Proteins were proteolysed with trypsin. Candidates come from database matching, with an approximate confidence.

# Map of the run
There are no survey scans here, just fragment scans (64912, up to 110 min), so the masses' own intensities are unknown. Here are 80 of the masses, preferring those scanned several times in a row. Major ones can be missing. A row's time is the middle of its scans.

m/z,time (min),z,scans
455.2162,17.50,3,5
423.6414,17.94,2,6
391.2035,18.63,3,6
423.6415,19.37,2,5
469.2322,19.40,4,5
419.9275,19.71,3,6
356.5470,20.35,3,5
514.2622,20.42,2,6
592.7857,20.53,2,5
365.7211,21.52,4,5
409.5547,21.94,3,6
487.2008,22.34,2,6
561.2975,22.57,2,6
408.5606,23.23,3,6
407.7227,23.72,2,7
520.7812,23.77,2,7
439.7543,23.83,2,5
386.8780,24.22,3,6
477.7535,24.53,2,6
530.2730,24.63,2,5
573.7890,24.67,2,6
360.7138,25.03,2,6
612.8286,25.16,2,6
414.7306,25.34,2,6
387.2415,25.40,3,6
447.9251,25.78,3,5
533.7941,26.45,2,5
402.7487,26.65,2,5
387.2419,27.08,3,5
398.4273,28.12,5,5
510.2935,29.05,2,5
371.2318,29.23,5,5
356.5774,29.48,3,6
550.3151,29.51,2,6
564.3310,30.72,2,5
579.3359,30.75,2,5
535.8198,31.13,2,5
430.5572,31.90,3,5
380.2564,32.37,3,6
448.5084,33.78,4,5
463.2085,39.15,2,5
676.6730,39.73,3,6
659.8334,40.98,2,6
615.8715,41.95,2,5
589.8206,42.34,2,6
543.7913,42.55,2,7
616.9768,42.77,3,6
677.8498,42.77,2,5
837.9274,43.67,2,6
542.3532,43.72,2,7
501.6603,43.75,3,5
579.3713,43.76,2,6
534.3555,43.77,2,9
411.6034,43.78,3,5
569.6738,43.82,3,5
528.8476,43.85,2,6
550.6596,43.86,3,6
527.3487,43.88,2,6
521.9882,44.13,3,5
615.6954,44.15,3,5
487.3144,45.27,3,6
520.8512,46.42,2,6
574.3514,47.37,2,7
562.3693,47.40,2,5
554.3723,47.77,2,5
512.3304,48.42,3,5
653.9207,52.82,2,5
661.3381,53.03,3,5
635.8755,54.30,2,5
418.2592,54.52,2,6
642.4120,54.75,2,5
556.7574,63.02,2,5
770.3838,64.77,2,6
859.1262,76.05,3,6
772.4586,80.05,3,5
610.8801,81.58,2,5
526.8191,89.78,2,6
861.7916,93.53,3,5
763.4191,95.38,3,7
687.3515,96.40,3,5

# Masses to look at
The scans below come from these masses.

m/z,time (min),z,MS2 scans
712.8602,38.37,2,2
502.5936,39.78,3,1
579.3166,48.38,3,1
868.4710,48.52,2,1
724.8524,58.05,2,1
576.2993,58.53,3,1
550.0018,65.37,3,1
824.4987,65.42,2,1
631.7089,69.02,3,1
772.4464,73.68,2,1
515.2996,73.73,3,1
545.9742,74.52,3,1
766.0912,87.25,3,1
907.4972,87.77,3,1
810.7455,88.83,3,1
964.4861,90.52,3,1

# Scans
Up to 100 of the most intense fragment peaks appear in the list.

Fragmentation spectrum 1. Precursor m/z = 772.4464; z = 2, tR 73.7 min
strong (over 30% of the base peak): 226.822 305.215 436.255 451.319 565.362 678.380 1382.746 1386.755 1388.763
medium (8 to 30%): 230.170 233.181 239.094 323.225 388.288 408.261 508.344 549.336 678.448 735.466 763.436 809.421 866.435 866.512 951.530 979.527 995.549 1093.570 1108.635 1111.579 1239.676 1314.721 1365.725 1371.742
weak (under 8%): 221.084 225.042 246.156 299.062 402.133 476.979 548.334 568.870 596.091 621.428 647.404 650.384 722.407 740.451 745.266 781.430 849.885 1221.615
Best match: [+304.2071]-MLEMGLNK[+304.2071] (99%)
Assigned peaks: 305.215: whole tag | 408.261: a1 | 436.255: b1 | 451.319: y1 | 548.334: y2-NH3 | 549.336: b2 | 565.362: y2 | 650.384: a3 | 678.380: b3 | 678.448: y3 | 735.466: y4 | 763.436: parent-H2O++ | 781.430: a4 | 809.421: b4 | 866.435: b5 | 866.512: y5 | 951.530: a6 | 979.527: b6 | 995.549: y6 | 1093.570: b7 | 1108.635: y7

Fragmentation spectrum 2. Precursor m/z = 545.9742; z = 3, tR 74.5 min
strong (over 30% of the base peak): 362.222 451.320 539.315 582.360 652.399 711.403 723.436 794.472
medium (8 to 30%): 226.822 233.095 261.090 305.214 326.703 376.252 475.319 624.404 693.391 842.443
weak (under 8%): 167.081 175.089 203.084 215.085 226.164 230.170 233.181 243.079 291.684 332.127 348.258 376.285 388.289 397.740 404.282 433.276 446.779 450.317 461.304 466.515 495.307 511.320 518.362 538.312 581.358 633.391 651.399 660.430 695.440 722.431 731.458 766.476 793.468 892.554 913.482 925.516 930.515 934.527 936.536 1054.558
Best match: [+304.2071]-AYIAAMEMK[+304.2071] (99%)
Assigned peaks: 175.089: internal AM-CO | 203.084: internal AM | 226.164: y1++ | 233.095: internal ME-CO | 243.079: internal ME-H2O | 261.090: internal ME | 291.684: y2++ | 305.214: whole tag | 332.127: internal AME | 348.258: a1 | 376.252: b1 | 451.320: y1 | 511.320: a2 | 539.315: b2 | 582.360: y2 | 624.404: a3 | 652.399: b3 | 693.391: y3-H2O | 695.440: a4 | 711.403: y3 | 723.436: b4 | 766.476: a5 | 794.472: b5 | 842.443: y4 | 913.482: y5 | 925.516: b6 | 1054.558: b7

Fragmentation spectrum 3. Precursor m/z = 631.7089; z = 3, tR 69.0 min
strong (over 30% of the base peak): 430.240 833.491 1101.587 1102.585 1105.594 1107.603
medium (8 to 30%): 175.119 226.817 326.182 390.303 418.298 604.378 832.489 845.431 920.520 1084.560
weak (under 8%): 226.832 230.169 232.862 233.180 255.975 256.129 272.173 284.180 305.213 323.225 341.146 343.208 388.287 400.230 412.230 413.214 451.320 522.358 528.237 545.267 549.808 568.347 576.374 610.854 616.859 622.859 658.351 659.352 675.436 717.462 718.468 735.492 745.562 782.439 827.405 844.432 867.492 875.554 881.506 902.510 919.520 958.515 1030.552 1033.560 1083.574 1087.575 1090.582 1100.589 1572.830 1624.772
Best match: [+304.2071]-VLTPK[+304.2071]AEDSAPR with an M+1 precursor (85%)
Assigned peaks: 175.119: y1 | 256.129: internal SAP | 272.173: y2 | 305.213: whole tag | 326.182: y3-NH3 | 343.208: y3 | 412.230: y4-H2O | 413.214: y4-NH3 | 430.240: y4 | 528.237: y5-NH3 | 545.267: y5
Probably mixed in: [+304.2071]-LWIDSPAR, charge 2, m/z 631.36; its peaks: 604.378: b2 | 658.351: y6 | 717.462: b3 | 832.489: b4 | 844.432: y7 | 919.520: b5

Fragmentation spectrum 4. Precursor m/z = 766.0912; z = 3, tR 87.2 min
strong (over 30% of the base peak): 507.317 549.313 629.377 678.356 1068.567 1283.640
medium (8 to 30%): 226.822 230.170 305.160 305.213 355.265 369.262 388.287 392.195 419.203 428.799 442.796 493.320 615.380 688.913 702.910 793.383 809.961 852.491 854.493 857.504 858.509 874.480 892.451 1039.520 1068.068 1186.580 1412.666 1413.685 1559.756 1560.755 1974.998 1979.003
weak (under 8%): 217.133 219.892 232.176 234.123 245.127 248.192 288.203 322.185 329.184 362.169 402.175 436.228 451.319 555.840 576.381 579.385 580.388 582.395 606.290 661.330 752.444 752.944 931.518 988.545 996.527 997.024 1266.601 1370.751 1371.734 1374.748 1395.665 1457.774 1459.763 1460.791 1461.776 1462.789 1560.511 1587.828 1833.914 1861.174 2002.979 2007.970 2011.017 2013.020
Best match: [+304.2071]-K[+304.2071]FEPFFVDELNFR (99%)
Assigned peaks: 217.133: internal PF-CO | 245.127: internal PF | 305.160: y2-NH3 | 305.213: whole tag | 322.185: y2 | 362.169: internal FVD | 369.262: b1++ | 392.195: internal PFF | 419.203: y3-NH3 | 436.228: y3 | 442.796: b2++ | 507.317: b3++ | 549.313: y4 | 555.840: b4++ | 606.290: internal PFFVD | 629.377: b5++ | 661.330: y5-NH3 | 678.356: y5 | 702.910: b6++ | 752.444: b7++ | 752.944: b7++ 13C | 793.383: y6 | 809.961: b8++ | 874.480: b9++ | 892.451: y7 | 1039.520: y8 | 1186.580: y9 | 1283.640: y10 | 1395.665: y11-NH3 | 1559.756: y12 | 1560.755: y12 13C

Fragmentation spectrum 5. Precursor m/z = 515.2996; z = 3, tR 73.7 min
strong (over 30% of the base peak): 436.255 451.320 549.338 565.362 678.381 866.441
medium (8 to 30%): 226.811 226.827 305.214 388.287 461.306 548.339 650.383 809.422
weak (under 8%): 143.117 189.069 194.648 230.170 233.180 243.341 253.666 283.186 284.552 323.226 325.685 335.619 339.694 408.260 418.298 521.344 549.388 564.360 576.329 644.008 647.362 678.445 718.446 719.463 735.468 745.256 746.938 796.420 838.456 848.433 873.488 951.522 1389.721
Same neutral mass as scan 1, in a different charge state and at about the same time. The peaks in common include that scan's b2, b3, b4, b5, y1, y2, y3 and y4.
Best match: [+304.2071]-MLEMGLNK[+304.2071] (99%)
Assigned peaks: 189.069: internal MG | 283.186: y2++ | 305.214: whole tag | 408.260: a1 | 436.255: b1 | 451.320: y1 | 521.344: a2 | 548.339: y2-NH3 | 549.338: b2 | 565.362: y2 | 650.383: a3 | 678.381: b3 | 678.445: y3 | 718.446: y4-NH3 | 735.468: y4 | 809.422: b4 | 848.433: b5-H2O | 866.441: b5

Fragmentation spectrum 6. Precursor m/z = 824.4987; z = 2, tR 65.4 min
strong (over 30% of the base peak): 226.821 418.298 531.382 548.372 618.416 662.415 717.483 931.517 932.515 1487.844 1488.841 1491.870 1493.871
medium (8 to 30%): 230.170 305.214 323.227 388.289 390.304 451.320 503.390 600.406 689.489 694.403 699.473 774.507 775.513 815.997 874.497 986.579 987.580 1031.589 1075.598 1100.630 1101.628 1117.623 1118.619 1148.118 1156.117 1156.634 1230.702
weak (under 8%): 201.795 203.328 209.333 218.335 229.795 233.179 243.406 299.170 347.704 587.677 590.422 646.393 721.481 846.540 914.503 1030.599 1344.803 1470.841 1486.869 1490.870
Best match: [+304.2071]-LISVGPDNPK[+304.2071] (99%)
Assigned peaks: 305.214: whole tag | 390.304: a1 | 418.298: b1 | 451.320: y1 | 503.390: a2 | 531.382: b2 | 548.372: y2 | 590.422: a3 | 600.406: b3-H2O | 618.416: b3 | 662.415: y3 | 689.489: a4 | 699.473: b4-H2O | 717.483: b4 | 774.507: b5 | 874.497: y5 | 931.517: y6 | 986.579: b7 | 1100.630: b8 | 1117.623: y8 | 1230.702: y9

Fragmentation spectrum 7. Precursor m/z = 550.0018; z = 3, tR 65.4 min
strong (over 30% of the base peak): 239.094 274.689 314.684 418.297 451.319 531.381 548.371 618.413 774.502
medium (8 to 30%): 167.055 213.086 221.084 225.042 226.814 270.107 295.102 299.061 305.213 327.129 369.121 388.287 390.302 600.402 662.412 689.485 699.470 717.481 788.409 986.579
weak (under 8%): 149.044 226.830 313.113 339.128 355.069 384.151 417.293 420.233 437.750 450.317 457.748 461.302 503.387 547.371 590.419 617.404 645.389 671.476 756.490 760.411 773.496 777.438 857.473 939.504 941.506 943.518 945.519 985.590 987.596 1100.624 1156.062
The same neutral mass as scan 6, in a different charge state and at about the same time. Recurring here: that scan's b3, b4, b5, b7, b8, y1, y2 and y3.
Best match: [+304.2071]-LISVGPDNPK[+304.2071] (99%)
Assigned peaks: 213.086: internal PD | 270.107: internal GPD | 274.689: y2++ | 305.213: whole tag | 327.129: internal PDN | 384.151: internal GPDN | 390.302: a1 | 418.297: b1 | 437.750: y5++ | 451.319: y1 | 457.748: y6-NH3++ | 503.387: a2 | 531.381: b2 | 548.371: y2 | 590.419: a3 | 600.402: b3-H2O | 618.413: b3 | 645.389: y3-NH3 | 662.412: y3 | 689.485: a4 | 699.470: b4-H2O | 717.481: b4 | 756.490: b5-H2O | 760.411: y4-NH3 | 774.502: b5 | 777.438: y4 | 857.473: y5-NH3 | 986.579: b7 | 1100.624: b8

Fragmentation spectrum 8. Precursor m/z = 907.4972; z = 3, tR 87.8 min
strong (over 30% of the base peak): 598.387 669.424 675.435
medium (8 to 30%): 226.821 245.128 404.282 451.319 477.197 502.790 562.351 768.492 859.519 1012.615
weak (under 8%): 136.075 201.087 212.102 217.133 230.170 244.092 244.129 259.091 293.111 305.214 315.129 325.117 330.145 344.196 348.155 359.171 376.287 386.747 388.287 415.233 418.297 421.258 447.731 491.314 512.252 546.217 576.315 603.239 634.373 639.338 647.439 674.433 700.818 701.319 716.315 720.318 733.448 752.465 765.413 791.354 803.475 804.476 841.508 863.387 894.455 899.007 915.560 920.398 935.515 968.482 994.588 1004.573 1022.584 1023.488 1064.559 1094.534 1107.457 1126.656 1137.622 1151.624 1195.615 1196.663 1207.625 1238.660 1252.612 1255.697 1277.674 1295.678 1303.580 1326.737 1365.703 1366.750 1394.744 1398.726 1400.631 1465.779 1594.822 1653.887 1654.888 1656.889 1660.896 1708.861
Best match: [+304.2071]-VSALPSYESGVAENPFVAFK[+304.2071] (99%)
Assigned peaks: 136.075: imm(Y) | 201.087: internal AE | 212.102: internal NP | 217.133: internal PF-CO | 244.092: internal EN | 244.129: internal SGV | 245.128: internal PF | 293.111: internal YE | 305.214: whole tag | 315.129: internal AEN | 330.145: internal PSY-H2O | 344.196: internal PFV | 348.155: internal PSY | 359.171: internal NPF | 376.287: a1 | 404.282: b1 | 415.233: internal PFVA | 451.319: y1 | 477.197: internal PSYE | 491.314: b2 | 562.351: b3 | 598.387: y2 | 647.439: a4 | 669.424: y3 | 675.435: b4 | 768.492: y4 | 841.508: b6-H2O | 859.519: b6 | 915.560: y5 | 994.588: a7 | 1004.573: b7-H2O | 1012.615: y6 | 1022.584: b7 | 1126.656: y7 | 1151.624: b8 | 1238.660: b9 | 1255.697: y8 | 1277.674: b10-H2O | 1295.678: b10 | 1326.737: y9 | 1366.750: a11 | 1394.744: b11 | 1465.779: b12 | 1594.822: b13 | 1708.861: b14

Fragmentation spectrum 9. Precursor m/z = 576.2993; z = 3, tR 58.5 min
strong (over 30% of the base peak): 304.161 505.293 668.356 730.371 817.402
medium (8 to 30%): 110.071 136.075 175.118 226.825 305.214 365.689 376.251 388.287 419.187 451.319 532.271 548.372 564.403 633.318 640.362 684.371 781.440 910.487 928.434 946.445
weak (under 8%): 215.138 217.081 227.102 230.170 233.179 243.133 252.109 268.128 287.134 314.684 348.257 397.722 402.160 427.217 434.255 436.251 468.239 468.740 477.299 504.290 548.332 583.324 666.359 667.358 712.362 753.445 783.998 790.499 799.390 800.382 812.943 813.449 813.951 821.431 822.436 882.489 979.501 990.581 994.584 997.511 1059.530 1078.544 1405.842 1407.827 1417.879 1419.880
Best match: [+304.2071]-AEYLESPTIDER (99%)
Assigned peaks: 136.075: imm(Y) | 175.118: y1 | 215.138: internal TI | 217.081: internal ES | 243.133: internal LE | 287.134: y2-NH3 | 304.161: y2 | 305.214: whole tag | 348.257: a1 | 365.689: y6++ | 376.251: b1 | 402.160: y3-NH3 | 419.187: y3 | 427.217: internal LESP | 477.299: a2 | 505.293: b2 | 532.271: y4 | 633.318: y5 | 640.362: a3 | 668.356: b3 | 712.362: y6-H2O | 730.371: y6 | 753.445: a4 | 781.440: b4 | 799.390: y7-H2O | 800.382: y7-NH3 | 817.402: y7 | 882.489: a5 | 910.487: b5 | 928.434: y8-H2O | 946.445: y8 | 979.501: b6-H2O | 997.511: b6 | 1059.530: y9

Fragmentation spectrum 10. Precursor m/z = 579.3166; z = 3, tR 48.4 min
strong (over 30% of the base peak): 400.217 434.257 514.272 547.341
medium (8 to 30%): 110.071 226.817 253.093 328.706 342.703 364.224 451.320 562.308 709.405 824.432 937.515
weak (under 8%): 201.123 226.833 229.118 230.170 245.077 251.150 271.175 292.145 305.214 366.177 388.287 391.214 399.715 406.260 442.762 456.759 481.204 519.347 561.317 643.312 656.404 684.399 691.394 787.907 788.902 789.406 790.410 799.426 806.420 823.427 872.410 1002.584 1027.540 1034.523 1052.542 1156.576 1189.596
Best match: [+304.2071]-EIHDLDEEK[+304.2071] (99%)
Assigned peaks: 110.071: imm(H) | 201.123: internal DL-CO | 229.118: internal DL | 245.077: internal DE | 251.150: internal IH | 253.093: internal HD | 305.214: whole tag | 342.703: b3++ | 366.177: internal IHD | 391.214: b4-H2O++ | 400.217: b4++ | 406.260: a1 | 434.257: b1 | 451.320: y1 | 456.759: b5++ | 481.204: internal HDLD | 514.272: b6++ | 519.347: a2 | 547.341: b2 | 643.312: b8++ | 656.404: a3 | 684.399: b3 | 691.394: y3-H2O | 709.405: y3 | 799.426: b4 | 806.420: y4-H2O | 824.432: y4 | 937.515: y5 | 1027.540: b6 | 1034.523: y6-H2O | 1052.542: y6 | 1156.576: b7 | 1189.596: y7

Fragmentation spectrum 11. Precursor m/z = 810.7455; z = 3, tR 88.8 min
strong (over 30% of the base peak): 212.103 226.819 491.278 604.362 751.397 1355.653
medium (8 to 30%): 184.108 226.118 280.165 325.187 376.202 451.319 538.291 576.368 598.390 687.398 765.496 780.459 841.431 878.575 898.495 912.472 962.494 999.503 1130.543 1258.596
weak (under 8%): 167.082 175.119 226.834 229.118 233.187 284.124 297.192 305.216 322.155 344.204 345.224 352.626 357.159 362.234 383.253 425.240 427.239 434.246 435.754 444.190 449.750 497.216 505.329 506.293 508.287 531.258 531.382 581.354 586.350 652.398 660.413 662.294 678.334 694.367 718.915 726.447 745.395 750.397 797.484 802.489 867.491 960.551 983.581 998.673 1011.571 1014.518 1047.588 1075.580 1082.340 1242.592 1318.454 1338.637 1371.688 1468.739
Best match: [+304.2071]-GEIM[+15.9949]PNIPQMSAFWYAVR (99%)
Assigned peaks: 175.119: y1 | 184.108: internal PN-CO | 212.103: internal PN | 226.118: internal PQ | 305.216: whole tag | 325.187: internal PNI | 345.224: y3 | 357.159: internal PQM | 362.234: b1 | 444.190: internal PQMS | 491.278: b2 | 497.216: internal FWY | 508.287: y4 | 576.368: a3 | 586.350: b3-H2O | 604.362: b3 | 662.294: internal PQMSAF | 678.334: y11++ | 687.398: b4-CH4SO | 694.367: y5 | 751.397: b4 | 841.431: y6 | 898.495: b6-CH4SO | 912.472: y7 | 962.494: b6 | 999.503: y8 | 1047.588: a7 | 1075.580: b7 | 1130.543: y9 | 1258.596: y10 | 1338.637: y11-NH3 | 1355.653: y11 | 1468.739: y12

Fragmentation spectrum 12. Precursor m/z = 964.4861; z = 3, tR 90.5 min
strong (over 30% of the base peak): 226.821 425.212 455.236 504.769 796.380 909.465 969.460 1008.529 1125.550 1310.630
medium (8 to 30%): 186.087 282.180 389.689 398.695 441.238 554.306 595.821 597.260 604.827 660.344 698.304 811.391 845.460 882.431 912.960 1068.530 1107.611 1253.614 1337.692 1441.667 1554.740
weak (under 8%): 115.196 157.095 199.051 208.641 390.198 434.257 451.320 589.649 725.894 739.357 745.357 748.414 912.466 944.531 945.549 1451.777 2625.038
Best match: [+304.2071]-EM[+15.9949]GTGLVVTELMGQGVSAITGDYSR (99%)
Assigned peaks: 157.095: internal GV | 186.087: internal GQ | 425.212: y3 | 434.257: b1 | 597.260: y5 | 698.304: y6 | 739.357: b4 | 796.380: b5 | 811.391: y7 | 882.431: y8 | 909.465: b6 | 944.531: b7-CH4SO | 969.460: y9 | 1008.529: b7 | 1068.530: y10 | 1107.611: b8 | 1125.550: y11 | 1253.614: y12 | 1310.630: y13 | 1337.692: b10 | 1441.667: y14 | 1554.740: y15

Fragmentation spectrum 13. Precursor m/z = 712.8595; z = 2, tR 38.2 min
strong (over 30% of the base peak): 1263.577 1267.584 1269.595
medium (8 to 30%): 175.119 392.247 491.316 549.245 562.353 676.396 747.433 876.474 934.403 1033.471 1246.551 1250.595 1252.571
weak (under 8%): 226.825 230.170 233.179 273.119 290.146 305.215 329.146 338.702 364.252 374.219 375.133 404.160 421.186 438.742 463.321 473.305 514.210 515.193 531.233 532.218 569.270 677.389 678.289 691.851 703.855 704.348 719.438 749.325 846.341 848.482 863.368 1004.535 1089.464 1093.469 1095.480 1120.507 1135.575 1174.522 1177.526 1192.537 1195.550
Best match: [+304.2071]-SVANAEQMDR (99%)
Assigned peaks: 175.119: y1 | 273.119: y2-NH3 | 290.146: y2 | 305.215: whole tag | 329.146: internal AEQ | 364.252: a1 | 375.133: internal QMD | 392.247: b1 | 404.160: y3-NH3 | 421.186: y3 | 463.321: a2 | 473.305: b2-H2O | 491.316: b2 | 531.233: y4-H2O | 532.218: y4-NH3 | 549.245: y4 | 562.353: b3 | 676.396: b4 | 678.289: y5 | 703.855: parent-H2O++ | 704.348: parent-NH3++ | 719.438: a5 | 747.433: b5 | 749.325: y6 | 846.341: y7-NH3 | 848.482: a6 | 863.368: y7 | 876.474: b6 | 934.403: y8 | 1004.535: b7 | 1033.471: y9 | 1135.575: b8 | 1250.595: b9

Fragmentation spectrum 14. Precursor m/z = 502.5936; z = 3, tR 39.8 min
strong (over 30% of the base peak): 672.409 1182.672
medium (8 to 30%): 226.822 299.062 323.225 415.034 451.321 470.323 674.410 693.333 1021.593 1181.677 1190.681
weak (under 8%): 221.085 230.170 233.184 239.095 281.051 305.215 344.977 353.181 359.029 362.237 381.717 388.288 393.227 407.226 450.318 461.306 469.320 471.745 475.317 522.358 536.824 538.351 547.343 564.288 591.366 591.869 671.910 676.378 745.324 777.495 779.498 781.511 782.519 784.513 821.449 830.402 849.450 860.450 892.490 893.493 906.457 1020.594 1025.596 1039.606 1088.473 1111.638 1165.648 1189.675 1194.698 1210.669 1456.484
Best match: [+304.2071]-LEEHEQFNR (90%)
Assigned peaks: 305.215: whole tag | 407.226: b4++ | 471.745: b5++ | 547.343: b2 | 564.288: y4 | 676.378: b3 | 693.333: y5 | 830.402: y6 | 1088.473: y8

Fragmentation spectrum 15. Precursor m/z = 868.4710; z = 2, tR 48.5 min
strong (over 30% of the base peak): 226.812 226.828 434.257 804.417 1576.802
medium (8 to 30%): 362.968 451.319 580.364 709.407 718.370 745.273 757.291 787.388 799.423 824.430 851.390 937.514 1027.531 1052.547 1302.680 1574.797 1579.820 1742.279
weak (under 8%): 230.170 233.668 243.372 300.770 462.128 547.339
The same neutral mass as scan 10, at another charge and at about the same time. Recurring here: that scan's b2, b4, b6, y1, y3, y4, y5 and y6.
Best match: [+304.2071]-EIHDLDEEK[+304.2071] (99%)
Assigned peaks: 434.257: b1 | 451.319: y1 | 547.339: b2 | 580.364: y2 | 709.407: y3 | 799.423: b4 | 824.430: y4 | 937.514: y5 | 1027.531: b6 | 1052.547: y6 | 1302.680: y8

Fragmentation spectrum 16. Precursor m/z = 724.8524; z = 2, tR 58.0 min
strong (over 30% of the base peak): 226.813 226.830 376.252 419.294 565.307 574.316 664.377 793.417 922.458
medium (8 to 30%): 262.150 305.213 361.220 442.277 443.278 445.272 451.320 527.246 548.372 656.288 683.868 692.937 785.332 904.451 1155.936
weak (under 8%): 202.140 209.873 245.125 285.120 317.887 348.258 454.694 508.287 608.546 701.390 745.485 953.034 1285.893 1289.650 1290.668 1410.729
Best match: [+304.2071]-AC[+47.9847]EEVGFVSR (90%)
Assigned peaks: 245.125: y2-NH3 | 262.150: y2 | 305.213: whole tag | 348.258: a1 | 361.220: y3 | 376.252: b1 | 508.287: y4 | 527.246: b2 | 565.307: y5 | 656.288: b3 | 664.377: y6 | 785.332: b4 | 793.417: y7 | 904.451: y8-H2O | 922.458: y8

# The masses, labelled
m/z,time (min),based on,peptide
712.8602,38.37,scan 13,[+304.2071]-SVANAEQMDR
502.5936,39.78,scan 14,[+304.2071]-LEEHEQFNR
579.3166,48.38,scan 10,[+304.2071]-EIHDLDEEK[+304.2071]
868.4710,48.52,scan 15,[+304.2071]-EIHDLDEEK[+304.2071]
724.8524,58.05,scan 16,[+304.2071]-AC[+47.9847]EEVGFVSR
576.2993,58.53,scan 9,[+304.2071]-AEYLESPTIDER
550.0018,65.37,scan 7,[+304.2071]-LISVGPDNPK[+304.2071]
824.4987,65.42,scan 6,[+304.2071]-LISVGPDNPK[+304.2071]
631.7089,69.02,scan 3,[+304.2071]-VLTPK[+304.2071]AEDSAPR with an M+1 precursor
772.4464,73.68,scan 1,[+304.2071]-MLEMGLNK[+304.2071]
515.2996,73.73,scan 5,[+304.2071]-MLEMGLNK[+304.2071]
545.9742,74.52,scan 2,[+304.2071]-AYIAAMEMK[+304.2071]
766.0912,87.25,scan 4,[+304.2071]-K[+304.2071]FEPFFVDELNFR
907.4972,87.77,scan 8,[+304.2071]-VSALPSYESGVAENPFVAFK[+304.2071]
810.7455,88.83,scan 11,[+304.2071]-GEIM[+15.9949]PNIPQMSAFWYAVR
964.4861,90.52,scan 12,[+304.2071]-EM[+15.9949]GTGLVVTELMGQGVSAITGDYSR